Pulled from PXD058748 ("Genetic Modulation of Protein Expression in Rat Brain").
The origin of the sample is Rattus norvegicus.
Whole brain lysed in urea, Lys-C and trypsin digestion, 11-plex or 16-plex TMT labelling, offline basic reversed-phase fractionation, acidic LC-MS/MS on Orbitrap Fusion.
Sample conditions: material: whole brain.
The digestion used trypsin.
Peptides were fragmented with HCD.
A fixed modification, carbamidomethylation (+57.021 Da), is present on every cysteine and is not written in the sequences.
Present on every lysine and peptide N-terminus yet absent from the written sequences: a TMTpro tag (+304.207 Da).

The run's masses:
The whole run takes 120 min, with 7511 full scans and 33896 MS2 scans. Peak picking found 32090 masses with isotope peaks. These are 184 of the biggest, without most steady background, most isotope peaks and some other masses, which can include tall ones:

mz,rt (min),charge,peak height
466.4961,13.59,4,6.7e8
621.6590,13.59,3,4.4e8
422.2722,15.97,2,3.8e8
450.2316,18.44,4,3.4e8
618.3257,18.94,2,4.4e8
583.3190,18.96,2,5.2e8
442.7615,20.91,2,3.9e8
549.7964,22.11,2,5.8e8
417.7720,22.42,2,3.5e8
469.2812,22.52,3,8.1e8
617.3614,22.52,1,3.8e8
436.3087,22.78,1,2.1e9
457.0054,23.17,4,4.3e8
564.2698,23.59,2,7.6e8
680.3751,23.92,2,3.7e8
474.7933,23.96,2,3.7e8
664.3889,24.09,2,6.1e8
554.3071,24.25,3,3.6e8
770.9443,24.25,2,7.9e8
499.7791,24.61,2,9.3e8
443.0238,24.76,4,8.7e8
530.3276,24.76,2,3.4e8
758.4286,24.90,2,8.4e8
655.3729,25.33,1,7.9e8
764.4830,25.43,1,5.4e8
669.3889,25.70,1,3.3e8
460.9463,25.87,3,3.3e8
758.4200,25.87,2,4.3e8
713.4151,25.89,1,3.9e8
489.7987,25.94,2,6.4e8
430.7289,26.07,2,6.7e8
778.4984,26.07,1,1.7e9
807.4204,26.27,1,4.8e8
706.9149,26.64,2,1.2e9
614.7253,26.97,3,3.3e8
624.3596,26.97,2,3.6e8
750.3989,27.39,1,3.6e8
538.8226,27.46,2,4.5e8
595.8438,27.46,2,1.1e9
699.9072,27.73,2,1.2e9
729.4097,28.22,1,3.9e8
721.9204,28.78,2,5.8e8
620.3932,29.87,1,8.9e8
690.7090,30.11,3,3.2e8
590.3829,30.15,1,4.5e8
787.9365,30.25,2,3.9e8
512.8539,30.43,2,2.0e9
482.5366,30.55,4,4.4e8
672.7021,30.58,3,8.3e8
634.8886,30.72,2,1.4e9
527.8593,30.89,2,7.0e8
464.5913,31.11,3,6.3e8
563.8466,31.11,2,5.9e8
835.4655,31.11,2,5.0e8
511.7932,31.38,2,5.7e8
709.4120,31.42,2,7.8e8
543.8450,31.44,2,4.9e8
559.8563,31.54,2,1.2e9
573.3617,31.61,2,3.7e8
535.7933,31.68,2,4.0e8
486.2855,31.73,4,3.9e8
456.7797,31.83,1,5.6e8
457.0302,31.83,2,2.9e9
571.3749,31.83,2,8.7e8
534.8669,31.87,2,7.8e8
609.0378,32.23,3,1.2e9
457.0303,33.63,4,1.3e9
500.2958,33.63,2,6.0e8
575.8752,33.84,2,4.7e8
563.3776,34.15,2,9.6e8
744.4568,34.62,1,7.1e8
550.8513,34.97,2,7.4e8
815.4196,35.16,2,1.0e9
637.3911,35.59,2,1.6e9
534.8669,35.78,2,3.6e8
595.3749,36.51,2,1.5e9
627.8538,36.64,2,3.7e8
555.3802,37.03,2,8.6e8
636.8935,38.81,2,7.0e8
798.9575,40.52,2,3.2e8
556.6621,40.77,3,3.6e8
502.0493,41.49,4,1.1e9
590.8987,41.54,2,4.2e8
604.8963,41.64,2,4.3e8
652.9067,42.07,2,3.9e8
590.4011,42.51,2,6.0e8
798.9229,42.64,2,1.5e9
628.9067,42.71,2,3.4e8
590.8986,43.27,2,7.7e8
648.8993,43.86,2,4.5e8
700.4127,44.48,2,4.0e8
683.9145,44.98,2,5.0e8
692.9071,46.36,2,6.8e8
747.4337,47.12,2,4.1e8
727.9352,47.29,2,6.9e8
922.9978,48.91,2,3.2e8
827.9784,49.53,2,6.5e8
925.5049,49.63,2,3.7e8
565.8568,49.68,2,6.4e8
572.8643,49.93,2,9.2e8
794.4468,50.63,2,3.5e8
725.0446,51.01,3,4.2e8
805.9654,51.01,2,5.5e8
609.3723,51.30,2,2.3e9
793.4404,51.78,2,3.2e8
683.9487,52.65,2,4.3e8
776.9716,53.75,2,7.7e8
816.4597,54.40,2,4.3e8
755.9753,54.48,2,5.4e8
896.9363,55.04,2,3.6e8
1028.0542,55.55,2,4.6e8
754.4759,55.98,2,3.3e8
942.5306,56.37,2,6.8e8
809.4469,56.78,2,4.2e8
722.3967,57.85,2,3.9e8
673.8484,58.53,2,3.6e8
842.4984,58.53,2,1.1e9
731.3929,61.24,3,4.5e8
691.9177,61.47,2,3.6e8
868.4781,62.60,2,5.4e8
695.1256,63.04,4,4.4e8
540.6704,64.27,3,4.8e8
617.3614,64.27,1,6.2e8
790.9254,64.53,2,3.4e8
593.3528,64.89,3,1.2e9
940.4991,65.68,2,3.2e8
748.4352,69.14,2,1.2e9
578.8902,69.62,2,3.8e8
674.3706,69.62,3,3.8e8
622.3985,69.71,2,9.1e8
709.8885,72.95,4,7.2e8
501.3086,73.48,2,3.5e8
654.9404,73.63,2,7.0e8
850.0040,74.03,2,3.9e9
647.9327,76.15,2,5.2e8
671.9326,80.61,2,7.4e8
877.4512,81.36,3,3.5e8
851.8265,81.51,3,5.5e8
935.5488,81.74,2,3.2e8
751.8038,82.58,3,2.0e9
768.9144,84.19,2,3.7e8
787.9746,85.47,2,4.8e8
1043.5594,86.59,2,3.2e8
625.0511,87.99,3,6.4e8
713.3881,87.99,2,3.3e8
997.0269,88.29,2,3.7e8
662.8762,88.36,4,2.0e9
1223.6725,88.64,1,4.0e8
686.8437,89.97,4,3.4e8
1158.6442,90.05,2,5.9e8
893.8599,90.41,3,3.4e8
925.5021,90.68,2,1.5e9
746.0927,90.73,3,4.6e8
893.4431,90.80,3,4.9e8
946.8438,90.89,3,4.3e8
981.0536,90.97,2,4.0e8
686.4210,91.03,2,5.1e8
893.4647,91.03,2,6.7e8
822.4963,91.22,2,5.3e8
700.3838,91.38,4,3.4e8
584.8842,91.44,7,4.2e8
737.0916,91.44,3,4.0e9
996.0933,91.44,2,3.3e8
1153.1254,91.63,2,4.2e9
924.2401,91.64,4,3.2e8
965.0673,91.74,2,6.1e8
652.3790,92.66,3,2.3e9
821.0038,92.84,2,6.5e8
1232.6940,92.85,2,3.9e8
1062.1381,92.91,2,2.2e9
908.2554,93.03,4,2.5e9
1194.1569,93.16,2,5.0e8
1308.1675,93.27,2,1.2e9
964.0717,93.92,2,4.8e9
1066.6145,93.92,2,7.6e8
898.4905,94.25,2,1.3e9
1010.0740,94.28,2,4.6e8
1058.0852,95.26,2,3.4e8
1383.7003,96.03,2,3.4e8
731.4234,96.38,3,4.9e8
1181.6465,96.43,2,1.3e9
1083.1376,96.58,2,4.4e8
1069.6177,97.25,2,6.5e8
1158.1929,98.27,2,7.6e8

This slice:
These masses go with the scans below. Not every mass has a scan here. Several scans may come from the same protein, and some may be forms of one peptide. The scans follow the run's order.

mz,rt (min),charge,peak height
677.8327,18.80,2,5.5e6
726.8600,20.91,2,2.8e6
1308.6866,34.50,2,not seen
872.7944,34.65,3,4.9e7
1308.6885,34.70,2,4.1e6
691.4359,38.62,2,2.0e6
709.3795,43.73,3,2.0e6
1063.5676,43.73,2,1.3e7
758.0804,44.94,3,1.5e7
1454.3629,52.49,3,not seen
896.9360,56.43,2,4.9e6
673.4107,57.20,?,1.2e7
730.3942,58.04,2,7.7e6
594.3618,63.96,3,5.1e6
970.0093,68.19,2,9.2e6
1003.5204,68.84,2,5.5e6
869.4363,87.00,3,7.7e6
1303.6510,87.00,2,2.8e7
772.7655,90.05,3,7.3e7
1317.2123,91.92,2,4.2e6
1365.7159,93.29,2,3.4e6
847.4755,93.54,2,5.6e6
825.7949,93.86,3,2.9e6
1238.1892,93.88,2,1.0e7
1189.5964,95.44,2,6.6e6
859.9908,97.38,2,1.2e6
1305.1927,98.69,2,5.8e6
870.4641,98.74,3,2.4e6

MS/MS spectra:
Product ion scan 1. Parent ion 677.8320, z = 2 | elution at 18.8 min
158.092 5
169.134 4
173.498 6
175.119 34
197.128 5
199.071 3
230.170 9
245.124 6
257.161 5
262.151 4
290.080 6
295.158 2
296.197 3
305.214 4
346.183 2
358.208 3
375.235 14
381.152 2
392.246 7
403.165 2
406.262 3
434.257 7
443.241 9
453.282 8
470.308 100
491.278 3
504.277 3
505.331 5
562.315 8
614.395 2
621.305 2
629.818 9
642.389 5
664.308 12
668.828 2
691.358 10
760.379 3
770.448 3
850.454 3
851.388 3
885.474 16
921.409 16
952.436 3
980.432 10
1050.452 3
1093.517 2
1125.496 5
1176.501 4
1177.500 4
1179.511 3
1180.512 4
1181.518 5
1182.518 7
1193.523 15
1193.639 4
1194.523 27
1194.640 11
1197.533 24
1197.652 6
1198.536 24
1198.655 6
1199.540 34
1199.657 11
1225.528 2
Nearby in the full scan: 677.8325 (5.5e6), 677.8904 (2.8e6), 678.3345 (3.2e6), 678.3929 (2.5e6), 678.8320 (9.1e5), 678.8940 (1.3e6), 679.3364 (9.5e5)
Peak labels: y(1) +R (175.119); y(2) +S (262.151); y(3) +L (375.235); y(4) +E (504.277); y(5) +C (664.308); y(8) +GAE (921.409); b(1) +E (434.257); b(2) +G (491.278); b(3) +A (562.315); b(4) +E (691.358); b(5) +C (851.388); b(6) +E (980.432); b(7) +L (1093.517); y(1)-NH3 (158.092); y(2)-NH3 (245.124); y(3)-NH3 (358.208); a(1) (406.262); a(6) (952.436); p-H2O^2 (668.828); internal-CEL (403.165); intact tag (305.214)
Peptide candidates:
* EGAECELSR (99%)
Likely also present: SLHQDPVVR, 2+, precursor 677.89. Ions: y(4) (470.308); b(2) (505.331); b(3) (642.389); b(4) (770.448); y(7) (850.454); b(5) (885.474)

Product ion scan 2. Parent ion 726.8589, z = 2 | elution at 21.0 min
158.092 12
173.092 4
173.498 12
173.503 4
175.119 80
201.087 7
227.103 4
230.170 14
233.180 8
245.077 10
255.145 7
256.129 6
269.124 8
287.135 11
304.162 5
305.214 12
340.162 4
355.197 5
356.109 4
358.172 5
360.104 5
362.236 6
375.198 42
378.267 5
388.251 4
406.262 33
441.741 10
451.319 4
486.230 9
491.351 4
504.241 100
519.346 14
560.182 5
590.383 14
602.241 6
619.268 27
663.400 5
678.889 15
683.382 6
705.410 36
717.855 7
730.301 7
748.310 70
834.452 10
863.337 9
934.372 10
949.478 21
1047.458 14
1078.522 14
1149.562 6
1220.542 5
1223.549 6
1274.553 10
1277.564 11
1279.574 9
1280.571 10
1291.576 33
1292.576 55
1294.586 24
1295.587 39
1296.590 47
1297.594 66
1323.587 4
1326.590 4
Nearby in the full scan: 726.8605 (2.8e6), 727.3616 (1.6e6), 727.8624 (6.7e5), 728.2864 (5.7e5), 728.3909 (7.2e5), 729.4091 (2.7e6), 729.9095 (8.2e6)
Peak labels: y(1) +R (175.119); y(2) +E (304.162); y(3) +A (375.198); y(4) +E (504.241); y(5) +D (619.268); y(6) +E (748.310); y(7) +D (863.337); y(8) +A (934.372); y(9) +L (1047.458); b(1) +T (406.262); b(2) +L (519.346); b(3) +A (590.383); b(4) +D (705.410); b(5) +E (834.452); b(6) +D (949.478); b(7) +E (1078.522); b(8) +A (1149.562); y(1)-NH3 (158.092); y(2)-NH3 (287.135); y(3)-NH3 (358.172); y(4)-H2O (486.230); y(5)-NH3 (602.241); y(6)-H2O (730.301); a(1) (378.267); a(2) (491.351); p-H2O^2 (717.855); internal-EA-CO (173.092); internal-EA (201.087); internal-DE (245.077); internal-DED (360.104); intact tag (305.214)
Peptide candidates:
* TLADEDEAER (99%)

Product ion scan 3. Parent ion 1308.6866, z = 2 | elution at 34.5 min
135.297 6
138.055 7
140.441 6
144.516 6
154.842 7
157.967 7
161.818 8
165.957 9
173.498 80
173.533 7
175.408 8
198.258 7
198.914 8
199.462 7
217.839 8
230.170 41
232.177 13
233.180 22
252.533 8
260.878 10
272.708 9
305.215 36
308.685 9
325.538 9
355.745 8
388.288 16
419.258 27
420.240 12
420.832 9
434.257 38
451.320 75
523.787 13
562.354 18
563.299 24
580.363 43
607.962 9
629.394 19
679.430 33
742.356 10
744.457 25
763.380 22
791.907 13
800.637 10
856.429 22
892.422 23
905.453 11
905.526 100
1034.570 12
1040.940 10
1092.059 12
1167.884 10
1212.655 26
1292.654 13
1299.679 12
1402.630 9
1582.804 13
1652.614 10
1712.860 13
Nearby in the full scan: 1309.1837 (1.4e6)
Peak labels: y(1) +K (451.320); y(2) +E (580.363); y(3) +V (679.430); y(5) +PE (905.526); y(6) +E (1034.570); y(8) +EE (1292.654); y(13)^2 (1092.059); b(1) +E (434.257); b(2) +E (563.299); b(4) +AE (763.380); b(5) +E (892.422); b(8) +KEE (1582.804); b(8)^2 (791.907); b(9)^2 +E (856.429); y(2)-H2O (562.354); p-H2O^2 (1299.679); intact tag (305.215)
Peptide candidates:
* EEAEEKEEEPEVEK (99%)

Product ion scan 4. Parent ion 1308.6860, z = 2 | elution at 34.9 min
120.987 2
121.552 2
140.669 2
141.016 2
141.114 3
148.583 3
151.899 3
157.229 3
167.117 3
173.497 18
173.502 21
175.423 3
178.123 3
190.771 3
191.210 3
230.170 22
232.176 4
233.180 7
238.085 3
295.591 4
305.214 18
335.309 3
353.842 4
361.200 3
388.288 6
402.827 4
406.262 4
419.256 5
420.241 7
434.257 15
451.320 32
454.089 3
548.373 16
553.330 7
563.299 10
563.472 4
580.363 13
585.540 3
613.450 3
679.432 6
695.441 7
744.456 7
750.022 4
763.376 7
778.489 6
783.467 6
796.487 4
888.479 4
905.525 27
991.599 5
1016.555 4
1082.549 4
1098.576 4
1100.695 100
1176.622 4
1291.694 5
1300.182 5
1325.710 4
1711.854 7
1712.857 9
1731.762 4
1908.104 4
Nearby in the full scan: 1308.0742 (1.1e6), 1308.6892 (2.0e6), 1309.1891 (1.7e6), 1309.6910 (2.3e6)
The same precursor as scan 3 and at about the same time. Shared peaks include scan 3's b(1), b(2), b(4), y(1), y(2), y(3) and y(5).
Peak labels: y(1) +K (451.320); y(2) +E (580.363); y(3) +V (679.432); y(5) +PE (905.525); b(1) +E (434.257); b(2) +E (563.299); b(4) +AE (763.376); b(9) (1711.854); y(6)-H2O (1016.555); a(1) (406.262); p-NH3^2 (1300.182); intact tag (305.214); b(9) iso1 (1712.857)
Peptide candidates:
* EEAEEKEEEPEVEK (99%)

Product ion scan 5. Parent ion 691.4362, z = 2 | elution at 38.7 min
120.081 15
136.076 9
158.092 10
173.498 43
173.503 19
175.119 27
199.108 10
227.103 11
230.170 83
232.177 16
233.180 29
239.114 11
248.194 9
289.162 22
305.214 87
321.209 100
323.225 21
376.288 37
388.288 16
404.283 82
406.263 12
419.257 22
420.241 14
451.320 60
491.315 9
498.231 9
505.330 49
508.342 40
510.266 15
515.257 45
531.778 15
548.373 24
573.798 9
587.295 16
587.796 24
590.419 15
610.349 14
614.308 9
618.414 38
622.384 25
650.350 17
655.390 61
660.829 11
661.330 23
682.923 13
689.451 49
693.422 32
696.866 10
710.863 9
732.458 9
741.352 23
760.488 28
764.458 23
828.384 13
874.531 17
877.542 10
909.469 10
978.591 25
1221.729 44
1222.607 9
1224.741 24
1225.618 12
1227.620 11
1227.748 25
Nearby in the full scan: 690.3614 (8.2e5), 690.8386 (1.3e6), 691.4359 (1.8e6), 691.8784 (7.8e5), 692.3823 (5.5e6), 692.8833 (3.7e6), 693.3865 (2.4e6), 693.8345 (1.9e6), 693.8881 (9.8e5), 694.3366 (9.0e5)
Peak labels: y(1) +K (451.320); y(2) +G (508.342); y(3) +N (622.384); y(4) +A (693.422); y(5) +A (764.458); y(6) +L (877.542); y(7) +T (978.591); b(1) +V (404.283); b(2) +T (505.330); b(3) +L (618.414); b(4) +A (689.451); b(5) +A (760.488); b(6) +N (874.531); y(2)-NH3 (491.315); a(1) (376.288); a(3) (590.419); p-NH3^2 (682.923); intact tag (305.214)
Peptide candidates:
* VTLAANGK (99%)

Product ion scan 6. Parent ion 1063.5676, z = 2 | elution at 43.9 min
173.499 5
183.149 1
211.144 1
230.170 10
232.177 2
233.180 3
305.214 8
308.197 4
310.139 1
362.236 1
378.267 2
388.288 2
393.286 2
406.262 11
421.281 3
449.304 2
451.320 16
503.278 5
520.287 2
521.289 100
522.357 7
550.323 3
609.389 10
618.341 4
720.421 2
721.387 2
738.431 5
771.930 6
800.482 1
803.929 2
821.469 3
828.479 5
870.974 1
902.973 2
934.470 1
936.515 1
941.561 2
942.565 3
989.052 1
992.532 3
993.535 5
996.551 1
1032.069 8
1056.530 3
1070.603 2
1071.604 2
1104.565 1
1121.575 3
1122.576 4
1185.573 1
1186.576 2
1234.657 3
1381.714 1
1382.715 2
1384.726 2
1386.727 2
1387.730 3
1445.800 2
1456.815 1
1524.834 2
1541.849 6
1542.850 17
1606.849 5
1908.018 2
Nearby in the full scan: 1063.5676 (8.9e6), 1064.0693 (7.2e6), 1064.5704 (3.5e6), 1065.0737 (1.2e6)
Peak labels: y(1) +K (451.320); y(2) +A (522.357); y(3) +S (609.389); y(4) +E (738.431); y(7) +GNM[+15.9949] (1056.530); y(8) +E (1185.573); b(1) +T (406.262); b(2) +D (521.289); b(3) +P (618.341); b(5) +PI (828.479); b(6) +I (941.561); b(7) +E (1070.603); y(4)-H2O (720.421); y(5)-CH4SO (821.469); y(7)-CH4SO (992.532); y(8)-CH4SO (1121.575); y(9)-CH4SO (1234.657); y(12)-CH4SO (1541.849); b(2)-H2O (503.278); a(1) (378.267); a(5) (800.482); internal-PI-CO (183.149); internal-PI (211.144); internal-PPI (308.197); internal-DPP (310.139); internal-PPII (421.281); internal-PPIIE (550.323); intact tag (305.214); b(7) iso1 (1071.604); y(8) iso1 (1186.576)
Peptide candidates:
* TDPPIIEGNM[+15.9949]ESAK (99%)

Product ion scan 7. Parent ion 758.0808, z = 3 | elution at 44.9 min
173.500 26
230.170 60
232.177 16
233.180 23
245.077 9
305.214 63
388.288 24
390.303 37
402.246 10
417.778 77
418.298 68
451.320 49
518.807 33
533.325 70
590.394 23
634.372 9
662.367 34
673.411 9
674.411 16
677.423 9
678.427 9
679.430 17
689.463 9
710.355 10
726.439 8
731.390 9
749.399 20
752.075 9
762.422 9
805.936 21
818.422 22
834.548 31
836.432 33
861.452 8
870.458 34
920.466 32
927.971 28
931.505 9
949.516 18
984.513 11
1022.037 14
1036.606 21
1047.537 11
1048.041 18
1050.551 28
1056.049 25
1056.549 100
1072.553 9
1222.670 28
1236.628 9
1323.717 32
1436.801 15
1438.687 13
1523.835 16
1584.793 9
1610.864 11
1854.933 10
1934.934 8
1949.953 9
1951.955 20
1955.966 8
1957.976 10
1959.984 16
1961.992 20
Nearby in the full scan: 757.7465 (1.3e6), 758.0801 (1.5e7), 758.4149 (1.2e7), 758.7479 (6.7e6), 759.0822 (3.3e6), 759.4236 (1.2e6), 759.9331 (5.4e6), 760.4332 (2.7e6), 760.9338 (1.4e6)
Peak labels: y(1) +K (451.320); y(4) +QVR (834.548); y(4)^2 (417.778); y(6) +SD (1036.606); y(6)^2 (518.807); y(8) +GE (1222.670); y(9) +T (1323.717); y(10) +L (1436.801); y(11) +S (1523.835); y(11)^2 (762.422); y(12) +S (1610.864); y(12)^2 (805.936); y(13)^2 +E (870.458); y(14) +D (1854.933); y(14)^2 (927.971); b(1) +I (418.298); b(2) +D (533.325); b(3) +E (662.367); b(4) +S (749.399); b(5) +S (836.432); b(6) +L (949.516); b(9) +TGE (1236.628); b(11) +SD (1438.687); y(2)-NH3 (590.394); y(3)-NH3 (689.463); y(13)-H2O^2 (861.452); b(4)-H2O (731.390); b(5)-H2O (818.422); b(6)-H2O (931.505); a(1) (390.303); a(3) (634.372); p-H2O^3 (752.075); internal-DE (245.077); intact tag (305.214)
Peptide candidates:
* IDESSLTGESDQVRK (99%)

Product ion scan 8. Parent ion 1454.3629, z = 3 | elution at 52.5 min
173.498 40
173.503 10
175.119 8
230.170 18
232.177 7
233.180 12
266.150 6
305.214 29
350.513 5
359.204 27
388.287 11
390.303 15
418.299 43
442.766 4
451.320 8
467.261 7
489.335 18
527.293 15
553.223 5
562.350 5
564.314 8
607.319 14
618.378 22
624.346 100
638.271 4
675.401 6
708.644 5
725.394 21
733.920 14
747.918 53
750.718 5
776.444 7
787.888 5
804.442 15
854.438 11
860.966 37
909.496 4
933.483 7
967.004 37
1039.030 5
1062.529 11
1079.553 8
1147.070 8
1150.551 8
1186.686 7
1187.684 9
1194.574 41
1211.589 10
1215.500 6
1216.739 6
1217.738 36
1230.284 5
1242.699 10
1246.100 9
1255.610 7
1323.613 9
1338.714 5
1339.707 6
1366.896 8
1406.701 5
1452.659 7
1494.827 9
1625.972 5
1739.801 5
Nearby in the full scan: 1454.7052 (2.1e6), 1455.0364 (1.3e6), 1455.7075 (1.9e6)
Peak labels: y(1) +R (175.119); y(3) +PS (359.204); y(5) +PA (527.293); y(6) +P (624.346); y(7) +T (725.394); y(8) +E (854.438); y(11) +PEN (1194.574); y(12) +E (1323.613); y(13) +E (1452.659); y(16) +STV (1739.801); b(1) +L (418.299); b(2) +A (489.335); b(3) +E (618.378); b(4) +G (675.401); b(5) +E (804.442); b(6) +E (933.483); b(7) +E (1062.529); b(8) +K (1494.827); b(8)^2 (747.918); b(10)^2 +PE (860.966); b(11)^2 +P (909.496); b(12)^2 +D (967.004); b(14)^2 +GS (1039.030); b(16)^2 +SE (1147.070); b(17)^2 +E (1211.589); y(6)-NH3 (607.319); b(18)-H2O^2 (1246.100); a(1) (390.303); a(5) (776.444); internal-PPA (266.150); internal-EK (562.350); intact tag (305.214)
Peptide candidates:
* LAEGEEEKPEPDGSSEESISTVEEPENETPPAPSR (99%)

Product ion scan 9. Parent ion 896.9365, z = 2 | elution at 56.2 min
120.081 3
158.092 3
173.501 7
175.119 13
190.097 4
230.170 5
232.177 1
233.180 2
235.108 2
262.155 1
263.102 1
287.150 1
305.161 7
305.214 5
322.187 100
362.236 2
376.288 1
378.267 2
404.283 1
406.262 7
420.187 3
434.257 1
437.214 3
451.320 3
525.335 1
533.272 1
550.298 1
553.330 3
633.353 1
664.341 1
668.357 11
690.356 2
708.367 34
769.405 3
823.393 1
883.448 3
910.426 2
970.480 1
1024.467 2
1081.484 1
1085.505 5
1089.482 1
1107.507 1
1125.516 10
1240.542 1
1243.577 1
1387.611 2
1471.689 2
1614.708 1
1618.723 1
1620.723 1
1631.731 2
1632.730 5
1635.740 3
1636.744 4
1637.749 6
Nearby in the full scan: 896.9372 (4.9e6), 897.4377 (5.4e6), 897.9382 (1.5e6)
Peak labels: y(1) +R (175.119); y(2) +F (322.187); y(3) +D (437.214); y(4) +I (550.298); y(6) +GT (708.367); y(7) +D (823.393); y(8) +S (910.426); y(9) +N (1024.467); y(10) +T (1125.516); y(11) +D (1240.542); y(12) +F (1387.611); b(1) +T (406.262); b(2) +F (553.330); b(3) +D (668.357); b(4) +T (769.405); b(5) +N (883.448); b(6) +S (970.480); b(7) +D (1085.505); b(9) +GT (1243.577); b(11) +ID (1471.689); y(1)-NH3 (158.092); y(2)-NH3 (305.161); y(3)-NH3 (420.187); y(4)-NH3 (533.272); y(6)-H2O (690.356); y(10)-H2O (1107.507); a(1) (378.267); a(2) (525.335); internal-FD-CO (235.108); internal-FD (263.102); imm. F (120.081); intact tag (305.214)
Peptide candidates:
* TFDTNSDGTIDFR (99%)

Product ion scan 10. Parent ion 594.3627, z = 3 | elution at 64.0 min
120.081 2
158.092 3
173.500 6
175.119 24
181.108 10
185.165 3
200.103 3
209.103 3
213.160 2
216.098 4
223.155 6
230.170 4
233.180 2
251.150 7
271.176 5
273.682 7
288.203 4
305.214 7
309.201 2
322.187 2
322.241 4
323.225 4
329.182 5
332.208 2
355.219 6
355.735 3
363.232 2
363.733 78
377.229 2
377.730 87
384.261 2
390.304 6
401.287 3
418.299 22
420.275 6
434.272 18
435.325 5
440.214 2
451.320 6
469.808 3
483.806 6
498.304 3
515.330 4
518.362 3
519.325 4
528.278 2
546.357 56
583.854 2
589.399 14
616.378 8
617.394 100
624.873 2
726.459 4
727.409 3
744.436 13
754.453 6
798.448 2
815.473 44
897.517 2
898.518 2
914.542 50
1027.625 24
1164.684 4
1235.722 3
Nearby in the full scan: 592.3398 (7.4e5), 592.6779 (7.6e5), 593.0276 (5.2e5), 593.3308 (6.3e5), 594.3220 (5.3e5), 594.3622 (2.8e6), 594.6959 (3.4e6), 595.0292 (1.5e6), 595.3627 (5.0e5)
Peak labels: y(1) +R (175.119); y(2) +L (288.203); y(3) +L (401.287); y(4) +N (515.330); y(5) +T (616.378); y(6) +Q (744.436); y(7) +A (815.473); y(8) +V (914.542); y(9) +L (1027.625); y(10) +H (1164.684); y(11) +A (1235.722); b(1) +L (418.299); b(2) +Q (546.357); b(3) +A (617.394); b(4) +H (754.453); b(4)^2 (377.730); b(5)^2 +L (434.272); b(6)^2 +V (483.806); b(7)^2 +A (519.325); y(1)-NH3 (158.092); y(2)-NH3 (271.176); y(3)-NH3 (384.261); y(4)-NH3 (498.304); y(6)-NH3 (727.409); y(7)-NH3 (798.448); y(8)-NH3 (897.517); b(9)-H2O^2 (624.873); a(1) (390.304); a(2) (518.362); a(3) (589.399); a(4) (726.459); internal-AH-CO (181.108); internal-LV-CO (185.165); internal-QA (200.103); internal-AH (209.103); internal-LV (213.160); internal-TN (216.098); internal-HL-CO (223.155); internal-HL (251.150); internal-AHL (322.187); internal-TNL (329.182); intact tag (305.214); y(8)-NH3 iso1 (898.518)
Peptide candidates:
* LQAHLVAQTNLLR (99%)

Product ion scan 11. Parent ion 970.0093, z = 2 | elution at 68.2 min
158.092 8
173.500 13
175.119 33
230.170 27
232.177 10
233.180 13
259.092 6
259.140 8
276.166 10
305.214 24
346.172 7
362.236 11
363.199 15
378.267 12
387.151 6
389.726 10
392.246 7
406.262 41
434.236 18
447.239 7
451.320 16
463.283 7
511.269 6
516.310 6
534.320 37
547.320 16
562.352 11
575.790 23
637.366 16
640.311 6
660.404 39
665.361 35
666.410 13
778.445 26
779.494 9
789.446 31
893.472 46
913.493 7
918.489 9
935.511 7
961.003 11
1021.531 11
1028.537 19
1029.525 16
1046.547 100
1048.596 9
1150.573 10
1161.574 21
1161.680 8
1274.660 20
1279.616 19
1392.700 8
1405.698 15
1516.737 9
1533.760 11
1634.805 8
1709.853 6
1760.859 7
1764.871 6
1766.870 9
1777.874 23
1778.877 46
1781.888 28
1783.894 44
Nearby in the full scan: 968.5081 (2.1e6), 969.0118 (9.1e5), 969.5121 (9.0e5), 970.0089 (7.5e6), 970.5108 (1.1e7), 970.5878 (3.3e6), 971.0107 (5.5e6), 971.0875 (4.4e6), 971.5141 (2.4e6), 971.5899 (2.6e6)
Peak labels: y(1) +R (175.119); y(2) +T (276.166); y(3) +S (363.199); y(4) +A (434.236); y(5) +L (547.320); y(6) +L (660.404); y(7) +E (789.446); y(8) +E (918.489); y(9) +Q (1046.547); y(10) +D (1161.574); y(11) +L (1274.660); y(12) +M (1405.698); y(13) +Q (1533.760); b(1) +T (406.262); b(2) +Q (534.320); b(3) +M (665.361); b(4) +L (778.445); b(5) +D (893.472); b(6) +Q (1021.531); b(7) +E (1150.573); b(8) +E (1279.616); b(9) +L (1392.700); y(1)-NH3 (158.092); y(2)-NH3 (259.140); y(3)-NH3 (346.172); y(9)-H2O (1028.537); y(9)-NH3 (1029.525); y(13)-NH3 (1516.737); b(2)-H2O (516.310); a(1) (378.267); a(3) (637.366); p-H2O^2 (961.003); internal-EE (259.092); internal-QEE (387.151); intact tag (305.214)
Peptide candidates:
* TQMLDQEELLASTR (99%)
Likely also present: SAVGSTQLLLSQK, 2+, precursor 970.59. Ions: y(1) (451.320); b(2) (463.283); b(3) (562.352); y(3) (666.410); y(4) (779.494); b(7) (935.511); b(8) (1048.596); b(9) (1161.680)

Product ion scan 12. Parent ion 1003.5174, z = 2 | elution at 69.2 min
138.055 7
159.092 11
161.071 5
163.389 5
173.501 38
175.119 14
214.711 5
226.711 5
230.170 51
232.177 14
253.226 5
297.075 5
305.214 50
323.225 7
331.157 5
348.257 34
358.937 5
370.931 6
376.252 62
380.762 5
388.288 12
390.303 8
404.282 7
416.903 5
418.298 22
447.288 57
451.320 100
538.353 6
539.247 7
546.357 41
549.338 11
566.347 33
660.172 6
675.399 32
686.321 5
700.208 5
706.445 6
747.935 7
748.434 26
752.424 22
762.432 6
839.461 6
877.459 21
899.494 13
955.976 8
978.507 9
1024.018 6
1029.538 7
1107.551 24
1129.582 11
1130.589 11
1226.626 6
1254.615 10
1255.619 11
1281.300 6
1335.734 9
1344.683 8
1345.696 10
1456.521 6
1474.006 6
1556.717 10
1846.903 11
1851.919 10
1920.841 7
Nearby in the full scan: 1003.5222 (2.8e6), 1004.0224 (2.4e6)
Peak labels: y(1) +K (451.320); y(2) +D (566.347); y(3) +W (752.424); y(4) +F (899.494); y(6) +TE (1129.582); b(1) +A (376.252); b(2) +A (447.288); b(3) +V (546.357); b(4) +E (675.399); b(5) +S (762.432); b(6) +D (877.459); b(7) +T (978.507); b(8) +E (1107.551); b(9) +F (1254.615); a(1) (348.257); a(9) (1226.626); imm. W (159.092); intact tag (305.214); y(6) iso1 (1130.589); b(9) iso1 (1255.619)
Peptide candidates:
* AAVESDTEFWDK (99%)

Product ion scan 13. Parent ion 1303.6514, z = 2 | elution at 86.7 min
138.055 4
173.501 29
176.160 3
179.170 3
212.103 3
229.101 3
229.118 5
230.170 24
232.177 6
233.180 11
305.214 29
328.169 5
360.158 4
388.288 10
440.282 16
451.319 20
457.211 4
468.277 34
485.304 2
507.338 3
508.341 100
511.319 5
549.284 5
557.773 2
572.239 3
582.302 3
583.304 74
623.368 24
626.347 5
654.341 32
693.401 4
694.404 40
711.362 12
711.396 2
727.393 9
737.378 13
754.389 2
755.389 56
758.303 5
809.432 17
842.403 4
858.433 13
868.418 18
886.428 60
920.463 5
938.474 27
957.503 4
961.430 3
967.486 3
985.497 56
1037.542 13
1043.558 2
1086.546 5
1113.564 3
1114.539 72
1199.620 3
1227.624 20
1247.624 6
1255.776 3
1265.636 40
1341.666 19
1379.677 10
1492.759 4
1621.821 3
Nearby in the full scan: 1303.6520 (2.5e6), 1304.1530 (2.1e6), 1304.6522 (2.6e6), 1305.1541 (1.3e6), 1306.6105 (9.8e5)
Peak labels: y(1) +K (451.319); y(2) +G (508.341); y(3) +D (623.368); y(4) +A (694.404); y(5) +D (809.432); y(6) +E (938.474); y(7) +V (1037.542); y(9) +PM (1265.636); y(10) +N (1379.677); y(11) +I (1492.759); b(1) +Y (468.277); b(2) +D (583.304); b(3) +A (654.341); b(4) +T (755.389); b(5) +M (886.428); b(6) +V (985.497); b(7) +E (1114.539); b(8) +I (1227.624); b(9) +N (1341.666); y(6)-H2O (920.463); y(9)-H2O (1247.624); b(4)-H2O (737.378); b(5)-H2O (868.418); b(6)-H2O (967.486); a(1) (440.282); a(3) (626.347); a(4) (727.393); a(5) (858.433); a(6) (957.503); a(7) (1086.546); internal-NP (212.103); internal-PM (229.101); internal-VE (229.118); internal-PMV (328.169); internal-MVE (360.158); internal-PMVE (457.211); internal-PMVED (572.239); intact tag (305.214)
Peptide candidates:
* YDATMVEINPMVEDADGK (99%)

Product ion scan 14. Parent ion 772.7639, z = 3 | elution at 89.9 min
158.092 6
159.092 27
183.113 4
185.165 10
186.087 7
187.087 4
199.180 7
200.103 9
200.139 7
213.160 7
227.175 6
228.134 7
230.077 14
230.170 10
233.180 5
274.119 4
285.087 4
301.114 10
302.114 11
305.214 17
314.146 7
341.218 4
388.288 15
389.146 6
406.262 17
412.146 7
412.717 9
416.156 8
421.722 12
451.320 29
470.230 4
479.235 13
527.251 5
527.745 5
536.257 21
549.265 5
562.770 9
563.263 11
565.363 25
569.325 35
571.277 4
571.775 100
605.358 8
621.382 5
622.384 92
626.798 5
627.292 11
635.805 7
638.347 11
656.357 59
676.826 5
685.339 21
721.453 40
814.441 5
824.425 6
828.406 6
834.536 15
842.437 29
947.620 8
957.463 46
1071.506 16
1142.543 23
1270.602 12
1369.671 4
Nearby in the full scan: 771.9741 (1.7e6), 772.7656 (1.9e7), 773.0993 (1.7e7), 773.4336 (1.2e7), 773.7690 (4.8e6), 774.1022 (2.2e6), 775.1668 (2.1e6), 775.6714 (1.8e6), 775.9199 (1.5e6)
Peak labels: y(1) +K (451.320); y(2) +N (565.363); y(3) +G (622.384); y(4) +V (721.453); y(5) +L (834.536); y(6) +L (947.620); b(1) +T (406.262); b(2) +Y (569.325); b(3) +S (656.357); b(4) +W (842.437); b(5) +D (957.463); b(6) +N (1071.506); b(7) +A (1142.543); b(8) +Q (1270.602); b(9) +V (1369.671); y(3)-NH3 (605.358); b(3)-H2O (638.347); b(4)-H2O (824.425); a(4) (814.441); internal-NA-CO (158.092); internal-VL-CO (185.165); internal-NA (186.087); internal-LL-CO (199.180); internal-AQ (200.103); internal-QV-CO (200.139); internal-VL (213.160); internal-LL (227.175); internal-QV (228.134); internal-DN (230.077); internal-SW (274.119); internal-DNA (301.114); internal-WD (302.114); internal-NAQ (314.146); internal-QVL (341.218); internal-SWD (389.146); internal-WDN (416.156); imm. W (159.092); intact tag (305.214)
Peptide candidates:
* TYSWDNAQVLLVGNK (50%)
* TYSWDNAQVILVGNK (50%)

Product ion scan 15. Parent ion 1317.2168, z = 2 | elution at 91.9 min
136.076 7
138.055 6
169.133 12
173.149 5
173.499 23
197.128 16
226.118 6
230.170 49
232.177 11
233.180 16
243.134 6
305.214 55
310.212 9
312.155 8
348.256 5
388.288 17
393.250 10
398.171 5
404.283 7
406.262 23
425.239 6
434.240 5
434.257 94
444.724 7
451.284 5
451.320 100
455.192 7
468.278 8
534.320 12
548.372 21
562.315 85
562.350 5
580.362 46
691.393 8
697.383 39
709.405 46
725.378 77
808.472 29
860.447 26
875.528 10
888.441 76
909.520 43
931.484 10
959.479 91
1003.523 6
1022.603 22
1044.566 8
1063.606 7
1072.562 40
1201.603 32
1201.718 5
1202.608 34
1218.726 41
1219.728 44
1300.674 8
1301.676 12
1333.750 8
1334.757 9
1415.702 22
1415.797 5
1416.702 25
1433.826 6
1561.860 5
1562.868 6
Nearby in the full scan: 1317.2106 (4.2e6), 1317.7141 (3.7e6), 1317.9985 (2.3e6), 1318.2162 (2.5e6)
Peak labels: y(1) +K (451.320); y(2) +E (580.362); y(3) +E (709.405); y(4) +V (808.472); y(5) +T (909.520); y(6) +L (1022.603); y(8) +PV (1218.726); y(9) +D (1333.750); y(11) +EV (1561.860); b(1) +E (434.257); b(2) +Q (562.315); b(3) +Y (725.378); b(4) +Y (888.441); b(5) +A (959.479); b(6) +I (1072.562); b(7) +E (1201.603); b(8) +V (1300.674); b(9) +D (1415.702); y(2)-H2O (562.350); y(3)-H2O (691.393); y(10)-NH3 (1415.797); a(1) (406.262); a(2) (534.320); a(3) (697.383); a(4) (860.447); a(5) (931.484); a(6) (1044.566); internal-PV-CO (169.133); internal-PV (197.128); internal-IE (243.134); internal-PVL (310.212); internal-VDP (312.155); internal-YYA (398.171); internal-DPVL (425.239); internal-QYY (455.192); imm. Y (136.076); intact tag (305.214); b(7) iso1 (1202.608); y(8) iso1 (1219.728); b(8) iso1 (1301.676); y(9) iso1 (1334.757); b(9) iso1 (1416.702); y(11) iso1 (1562.868)
Peptide candidates:
* EQYYAIEVDPVLTVEEK (99%)

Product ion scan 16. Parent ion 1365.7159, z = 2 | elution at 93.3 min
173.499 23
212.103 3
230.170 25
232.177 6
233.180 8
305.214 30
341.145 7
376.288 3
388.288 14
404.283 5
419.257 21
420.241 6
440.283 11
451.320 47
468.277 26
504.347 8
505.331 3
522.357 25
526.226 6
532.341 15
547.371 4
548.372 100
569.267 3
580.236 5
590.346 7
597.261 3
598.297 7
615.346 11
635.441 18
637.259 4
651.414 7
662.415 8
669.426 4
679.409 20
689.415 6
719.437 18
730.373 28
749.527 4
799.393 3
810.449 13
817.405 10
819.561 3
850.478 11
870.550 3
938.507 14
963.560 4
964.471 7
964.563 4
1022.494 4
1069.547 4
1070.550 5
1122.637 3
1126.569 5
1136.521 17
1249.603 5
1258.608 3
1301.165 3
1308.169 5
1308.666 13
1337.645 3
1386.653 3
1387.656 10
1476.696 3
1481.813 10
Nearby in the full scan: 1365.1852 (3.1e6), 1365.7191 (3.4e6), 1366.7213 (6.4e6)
Peak labels: y(1) +K (451.320); y(2) +A (522.357); y(3) +I (635.441); y(5) +AI (819.561); b(1) +N (419.257); b(2) +L (532.341); b(3) +F (679.409); b(4) +M (810.449); b(5) +Q (938.507); b(6) +M (1069.547); b(7) +G (1126.569); b(9) +ME (1386.653); y(2)-NH3 (505.331); a(2) (504.347); a(3) (651.414); internal-EPN (341.145); internal-PNENA (526.226); internal-PNENAA (597.261); intact tag (305.214); b(6) iso1 (1070.550)
Peptide candidates:
* NLFMQMGMEPNENAAIIAK (99%)

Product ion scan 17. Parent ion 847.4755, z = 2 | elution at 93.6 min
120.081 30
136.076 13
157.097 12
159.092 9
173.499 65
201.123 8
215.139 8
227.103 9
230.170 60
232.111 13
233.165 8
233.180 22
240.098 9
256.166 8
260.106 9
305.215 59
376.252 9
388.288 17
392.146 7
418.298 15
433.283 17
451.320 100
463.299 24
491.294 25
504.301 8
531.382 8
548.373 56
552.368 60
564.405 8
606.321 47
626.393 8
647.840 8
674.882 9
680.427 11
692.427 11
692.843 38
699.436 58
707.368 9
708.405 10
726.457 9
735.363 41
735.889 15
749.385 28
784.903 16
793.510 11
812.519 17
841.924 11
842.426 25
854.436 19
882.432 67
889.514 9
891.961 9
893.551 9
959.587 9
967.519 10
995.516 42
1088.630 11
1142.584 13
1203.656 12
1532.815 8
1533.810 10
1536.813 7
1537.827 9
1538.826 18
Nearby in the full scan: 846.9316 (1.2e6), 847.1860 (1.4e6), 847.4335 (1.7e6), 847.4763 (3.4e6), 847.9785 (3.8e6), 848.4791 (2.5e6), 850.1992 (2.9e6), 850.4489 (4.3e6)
Peak labels: y(1) +K (451.320); y(2) +T (552.368); y(3) +F (699.436); y(4) +I (812.519); y(5) +F (959.587); y(6) +E (1088.630); y(7) +D (1203.656); b(1) +W (491.294); b(2) +D (606.321); b(3) +E (735.363); b(4) +F (882.432); b(5) +I (995.516); b(6) +F (1142.584); a(1) (463.299); a(3) (707.368); a(4) (854.436); a(5) (967.519); internal-DEF (392.146); imm. F (120.081); imm. W (159.092); intact tag (305.215)
Peptide candidates:
* WDEFIFTK (99%)

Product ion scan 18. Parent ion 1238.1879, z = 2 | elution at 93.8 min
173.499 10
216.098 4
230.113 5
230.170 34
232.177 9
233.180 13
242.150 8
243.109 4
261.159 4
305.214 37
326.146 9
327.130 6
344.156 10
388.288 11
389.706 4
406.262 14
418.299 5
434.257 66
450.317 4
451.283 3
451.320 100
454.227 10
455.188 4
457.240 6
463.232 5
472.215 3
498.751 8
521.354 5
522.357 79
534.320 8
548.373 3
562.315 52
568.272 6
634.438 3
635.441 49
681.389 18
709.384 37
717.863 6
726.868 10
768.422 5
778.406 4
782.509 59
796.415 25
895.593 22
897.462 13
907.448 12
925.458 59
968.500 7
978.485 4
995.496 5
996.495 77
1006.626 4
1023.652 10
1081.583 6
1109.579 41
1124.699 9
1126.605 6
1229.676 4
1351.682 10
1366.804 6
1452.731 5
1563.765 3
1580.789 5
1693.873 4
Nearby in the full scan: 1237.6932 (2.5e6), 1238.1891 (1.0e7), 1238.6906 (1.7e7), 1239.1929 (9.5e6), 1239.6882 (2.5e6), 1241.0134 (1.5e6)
Peak labels: y(1) +K (451.320); y(2) +A (522.357); y(3) +L (635.441); y(4) +F (782.509); y(5) +I (895.593); y(6) +Q (1023.652); y(7) +T (1124.699); y(9) +QN (1366.804); b(1) +E (434.257); b(2) +Q (562.315); b(3) +F (709.384); b(4) +S (796.415); b(5) +E (925.458); b(6) +A (996.495); b(7) +L (1109.579); b(9) +QN (1351.682); b(10) +T (1452.731); b(11) +Q (1580.789); b(12) +I (1693.873); y(6)-NH3 (1006.626); b(4)-H2O (778.406); b(5)-H2O (907.448); b(6)-H2O (978.485); b(11)-NH3 (1563.765); a(1) (406.262); a(2) (534.320); a(3) (681.389); a(4) (768.422); a(5) (897.462); a(6) (968.500); a(7) (1081.583); p-NH3^2 (1229.676); internal-NT (216.098); internal-TQ (230.113); internal-LQ (242.150); internal-QN (243.109); internal-IF (261.159); internal-QNT-H2O (326.146); internal-QNT (344.156); internal-LQNT (457.240); internal-QNTQ (472.215); intact tag (305.214)
Peptide candidates:
* EQFSEALQNTQIFLAK (99%)

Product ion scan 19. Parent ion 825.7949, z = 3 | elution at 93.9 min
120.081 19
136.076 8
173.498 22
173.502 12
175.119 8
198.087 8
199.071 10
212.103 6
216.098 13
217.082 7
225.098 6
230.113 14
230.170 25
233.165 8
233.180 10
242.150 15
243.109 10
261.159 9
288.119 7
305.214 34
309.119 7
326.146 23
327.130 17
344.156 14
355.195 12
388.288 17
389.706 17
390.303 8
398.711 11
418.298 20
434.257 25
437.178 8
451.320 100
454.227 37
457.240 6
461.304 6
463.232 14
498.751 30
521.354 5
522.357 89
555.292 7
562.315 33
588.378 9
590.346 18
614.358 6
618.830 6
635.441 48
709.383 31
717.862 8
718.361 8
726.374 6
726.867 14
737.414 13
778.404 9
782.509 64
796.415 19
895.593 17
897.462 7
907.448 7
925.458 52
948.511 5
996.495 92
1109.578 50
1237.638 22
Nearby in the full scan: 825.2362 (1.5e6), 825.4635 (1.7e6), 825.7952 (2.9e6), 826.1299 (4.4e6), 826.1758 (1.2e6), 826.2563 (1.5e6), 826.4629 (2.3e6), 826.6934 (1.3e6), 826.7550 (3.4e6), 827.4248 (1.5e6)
Same neutral mass as scan 18, at another charge and at about the same time. Recurring here: scan 18's b(5), b(6), b(7), y(1), y(2), y(3), y(4) and y(5).
Peak labels: y(1) +K (451.320); y(2) +A (522.357); y(3) +L (635.441); y(4) +F (782.509); y(5) +I (895.593); b(1) +E (434.257); b(2) +Q (562.315); b(3) +F (709.383); b(4) +S (796.415); b(5) +E (925.458); b(6) +A (996.495); b(7) +L (1109.578); b(8) +Q (1237.638); b(4)-H2O (778.404); b(5)-H2O (907.448); a(5) (897.462); internal-NT-H2O (198.087); internal-SE-H2O (199.071); internal-TQ-H2O (212.103); internal-NT (216.098); internal-SE (217.082); internal-TQ (230.113); internal-IF-CO (233.165); internal-LQ (242.150); internal-QN (243.109); internal-IF (261.159); internal-SEA (288.119); internal-QNT-H2O (326.146); internal-QNT (344.156); internal-LQNT (457.240); imm. F (120.081); intact tag (305.214)
Peptide candidates:
* EQFSEALQNTQIFLAK (99%)

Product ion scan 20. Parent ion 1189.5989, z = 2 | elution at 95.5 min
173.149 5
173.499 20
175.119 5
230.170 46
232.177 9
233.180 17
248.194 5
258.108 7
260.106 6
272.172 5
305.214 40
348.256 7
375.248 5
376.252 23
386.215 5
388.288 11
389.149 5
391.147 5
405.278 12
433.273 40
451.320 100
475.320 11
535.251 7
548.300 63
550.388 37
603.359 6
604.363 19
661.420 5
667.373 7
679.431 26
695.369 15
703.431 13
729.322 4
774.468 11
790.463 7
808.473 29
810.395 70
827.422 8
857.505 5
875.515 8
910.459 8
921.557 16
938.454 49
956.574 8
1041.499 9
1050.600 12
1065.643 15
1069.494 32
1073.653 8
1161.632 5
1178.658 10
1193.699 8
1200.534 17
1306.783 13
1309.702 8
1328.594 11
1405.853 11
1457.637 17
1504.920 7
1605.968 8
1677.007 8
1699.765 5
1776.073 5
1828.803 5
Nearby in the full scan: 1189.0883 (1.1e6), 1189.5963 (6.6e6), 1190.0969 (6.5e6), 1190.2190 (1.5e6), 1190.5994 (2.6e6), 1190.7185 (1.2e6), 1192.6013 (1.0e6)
Peak labels: y(1) +K (451.320); y(2) +V (550.388); y(3) +E (679.431); y(4) +E (808.473); y(5) +I (921.557); y(6) +E (1050.600); y(7) +Q (1178.658); y(8) +M (1309.702); b(1) +Q (433.273); b(2) +D (548.300); b(3) +F (695.369); b(4) +D (810.395); b(5) +Q (938.454); b(6) +M (1069.494); b(7) +M (1200.534); b(8) +Q (1328.594); b(9) +E (1457.637); b(11) +IE (1699.765); b(12) +E (1828.803); y(3)-H2O (661.420); y(4)-H2O (790.463); y(7)-NH3 (1161.632); a(1) (405.278); a(3) (667.373); a(5) (910.459); a(6) (1041.499); internal-QE (258.108); internal-QM (260.106); internal-MQE (389.149); internal-QMM (391.147); intact tag (305.214)
Peptide candidates:
* QDFDQMMQEIEEVK (99%)
Likely also present: AVEVATVVIQPTALQLAVPR, 2+, precursor 1190.22. Ions: y(1) (175.119); y(2) (272.172); b(2) (475.320); b(3) (604.363); b(4) (703.431); b(5) (774.468); b(6) (875.515); y(10) (1065.643); b(8) (1073.653); y(11) (1193.699); y(12) (1306.783); y(13) (1405.853); y(14) (1504.920); y(15) (1605.968); y(16) (1677.007); y(17) (1776.073)

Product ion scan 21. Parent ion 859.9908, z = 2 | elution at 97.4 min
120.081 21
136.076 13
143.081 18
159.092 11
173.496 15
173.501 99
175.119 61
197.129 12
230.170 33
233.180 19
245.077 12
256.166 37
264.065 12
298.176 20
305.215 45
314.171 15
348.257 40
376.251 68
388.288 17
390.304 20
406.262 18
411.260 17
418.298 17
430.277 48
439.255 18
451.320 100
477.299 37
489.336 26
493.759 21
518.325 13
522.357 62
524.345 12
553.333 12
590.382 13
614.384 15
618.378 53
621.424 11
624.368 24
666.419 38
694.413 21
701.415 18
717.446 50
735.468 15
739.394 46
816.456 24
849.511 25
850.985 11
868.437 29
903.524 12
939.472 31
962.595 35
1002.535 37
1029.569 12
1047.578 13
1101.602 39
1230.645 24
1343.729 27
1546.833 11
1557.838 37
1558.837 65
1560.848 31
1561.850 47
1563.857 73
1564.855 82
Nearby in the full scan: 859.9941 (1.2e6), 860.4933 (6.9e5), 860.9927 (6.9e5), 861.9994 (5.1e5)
Peak labels: y(1) +R (175.119); y(4) +ALA (430.277); y(8) (816.456); y(9) +W (1002.535); y(10) +V (1101.602); y(11) +E (1230.645); y(12) +L (1343.729); b(1) +A (376.251); b(2) +L (489.336); b(3) +E (618.378); b(4) +V (717.446); b(5) +W (903.524); b(7) +GS (1047.578); b(7)-H2O (1029.569); a(1) (348.257); a(3) (590.382); p-H2O^2 (850.985); internal-ALA (256.166); internal-LEA (314.171); imm. W (159.092); intact tag (305.215)
Peptide candidates:
* ALEVWGSLEALAR (99%)

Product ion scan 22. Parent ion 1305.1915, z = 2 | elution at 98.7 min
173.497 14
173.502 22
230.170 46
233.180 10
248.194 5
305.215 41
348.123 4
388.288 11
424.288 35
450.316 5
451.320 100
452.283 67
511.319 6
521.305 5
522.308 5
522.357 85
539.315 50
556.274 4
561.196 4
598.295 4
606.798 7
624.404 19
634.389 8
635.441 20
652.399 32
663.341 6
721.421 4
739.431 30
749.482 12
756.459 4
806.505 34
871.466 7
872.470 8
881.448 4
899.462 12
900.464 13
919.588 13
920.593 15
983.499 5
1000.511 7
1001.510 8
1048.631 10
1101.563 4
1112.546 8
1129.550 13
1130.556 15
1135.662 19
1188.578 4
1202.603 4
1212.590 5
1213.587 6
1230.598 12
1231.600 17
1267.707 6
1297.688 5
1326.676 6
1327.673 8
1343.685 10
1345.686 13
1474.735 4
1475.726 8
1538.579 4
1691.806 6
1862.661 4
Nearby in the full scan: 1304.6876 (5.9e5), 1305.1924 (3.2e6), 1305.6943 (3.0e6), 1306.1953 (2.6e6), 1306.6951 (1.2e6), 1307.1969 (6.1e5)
Peak labels: y(1) +K (451.320); y(2) +A (522.357); y(3) +I (635.441); y(4) +N (749.482); y(5) +G (806.505); y(6) +L (919.588); y(7) +E (1048.631); y(8) +S (1135.662); b(1) +F (452.283); b(2) +S (539.315); b(3) +L (652.399); b(4) +S (739.431); b(5) +C (899.462); b(6) +T (1000.511); b(7) +E (1129.550); b(8) +T (1230.598); b(9) +L (1343.685); b(10) +M (1474.735); b(2)-H2O (521.305); b(3)-H2O (634.389); b(4)-H2O (721.421); b(5)-H2O (881.448); b(8)-H2O (1212.590); a(1) (424.288); a(2) (511.319); a(3) (624.404); a(5) (871.466); a(7) (1101.563); a(8) (1202.603); internal-MSE (348.123); intact tag (305.215); a(5) iso1 (872.470); b(5) iso1 (900.464); b(6) iso1 (1001.510); b(7) iso1 (1130.556); b(8)-H2O iso1 (1213.587); b(8) iso1 (1231.600); b(10) iso1 (1475.726)
Peptide candidates:
* FSLSCTETLMSELGNIAK (99%)

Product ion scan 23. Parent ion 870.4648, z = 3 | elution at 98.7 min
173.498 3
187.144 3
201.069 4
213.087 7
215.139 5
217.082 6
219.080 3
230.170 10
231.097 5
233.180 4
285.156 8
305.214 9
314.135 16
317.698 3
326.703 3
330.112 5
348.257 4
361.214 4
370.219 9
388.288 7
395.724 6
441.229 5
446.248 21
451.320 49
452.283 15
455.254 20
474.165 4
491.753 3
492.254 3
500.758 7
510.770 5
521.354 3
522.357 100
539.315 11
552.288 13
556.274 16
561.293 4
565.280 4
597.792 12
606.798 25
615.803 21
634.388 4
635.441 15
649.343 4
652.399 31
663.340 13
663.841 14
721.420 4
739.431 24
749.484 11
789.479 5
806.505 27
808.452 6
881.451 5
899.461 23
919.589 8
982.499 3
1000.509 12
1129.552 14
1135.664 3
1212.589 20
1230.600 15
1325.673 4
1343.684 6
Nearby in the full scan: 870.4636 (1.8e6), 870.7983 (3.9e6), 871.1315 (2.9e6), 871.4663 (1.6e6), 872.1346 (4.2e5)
Same neutral mass as scan 22, in a different charge state and at about the same time. Shared peaks include scan 22's b(9), y(1), y(2), y(3), y(4), y(5), y(6) and y(8).
Peak labels: y(1) +K (451.320); y(2) +A (522.357); y(3) +I (635.441); y(4) +N (749.484); y(5) +G (806.505); y(6) +L (919.589); y(8) +SE (1135.664); b(1) +F (452.283); b(2) +S (539.315); b(3) +L (652.399); b(4) +S (739.431); b(5) +C (899.461); b(6) +T (1000.509); b(7) +E (1129.552); b(8) +T (1230.600); b(9) +L (1343.684); y(5)-NH3 (789.479); b(3)-H2O (634.388); b(4)-H2O (721.420); b(5)-H2O (881.451); b(6)-H2O (982.499); b(8)-H2O (1212.589); b(9)-H2O (1325.673); internal-TL-CO (187.144); internal-MS-H2O (201.069); internal-TE-H2O (213.087); internal-TL (215.139); internal-SE (217.082); internal-MS (219.080); internal-TE (231.097); internal-LGN (285.156); intact tag (305.214)
Peptide candidates:
* FSLSCTETLMSELGNIAK (99%)

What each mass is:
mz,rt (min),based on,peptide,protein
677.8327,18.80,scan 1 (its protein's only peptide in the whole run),EGAECELSR,Stim2 (rests on one peptide)
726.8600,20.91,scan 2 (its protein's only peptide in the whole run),TLADEDEAER,Nat10 (rests on one peptide)
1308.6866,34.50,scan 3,EEAEEKEEEPEVEK,Nefm
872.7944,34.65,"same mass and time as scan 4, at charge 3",EEAEEKEEEPEVEK,Nefm
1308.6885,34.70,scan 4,EEAEEKEEEPEVEK,Nefm
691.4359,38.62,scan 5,VTLAANGK,Slc1a2
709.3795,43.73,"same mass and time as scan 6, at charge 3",TDPPIIEGNM[+15.9949]ESAK,Cntn1
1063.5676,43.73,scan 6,TDPPIIEGNM[+15.9949]ESAK,Cntn1
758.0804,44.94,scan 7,IDESSLTGESDQVRK,Atp2b2
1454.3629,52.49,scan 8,LAEGEEEKPEPDGSSEESISTVEEPENETPPAPSR,Hp1bp3
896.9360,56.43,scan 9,TFDTNSDGTIDFR,Hpca (or a close relative)
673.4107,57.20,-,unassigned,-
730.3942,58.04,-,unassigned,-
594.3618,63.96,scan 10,LQAHLVAQTNLLR,Bin1
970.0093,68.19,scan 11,TQMLDQEELLASTR,Kif5b
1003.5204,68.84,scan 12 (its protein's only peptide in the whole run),AAVESDTEFWDK,Pex5l (rests on one peptide)
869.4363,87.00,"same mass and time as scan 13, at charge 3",YDATMVEINPMVEDADGK,Sucla2
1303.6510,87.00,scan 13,YDATMVEINPMVEDADGK,Sucla2
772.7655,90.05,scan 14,TYSWDNAQVLLVGNK (I or L uncertain),Rab3a (or a close relative)
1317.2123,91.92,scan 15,EQYYAIEVDPVLTVEEK,Nt5c3a
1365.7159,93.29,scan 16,NLFMQMGMEPNENAAIIAK,Ppp1r9a
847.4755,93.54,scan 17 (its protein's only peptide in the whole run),WDEFIFTK,Tspan14 (rests on one peptide)
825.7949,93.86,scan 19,EQFSEALQNTQIFLAK,Dst
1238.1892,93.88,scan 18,EQFSEALQNTQIFLAK,Dst
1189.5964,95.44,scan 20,QDFDQMMQEIEEVK,Slc30a9
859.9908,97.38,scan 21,ALEVWGSLEALAR,Slc30a9
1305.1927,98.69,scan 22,FSLSCTETLMSELGNIAK,Gda
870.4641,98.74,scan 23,FSLSCTETLMSELGNIAK,Gda

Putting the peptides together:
- Scans 20 and 21: 2 peptides of Proton-coupled zinc antiporter SLC30A9, mitochondrial (Slc30a9, A0A8I5ZUD8). These scans cover residues 176-188 and 508-521 of its 567 residues.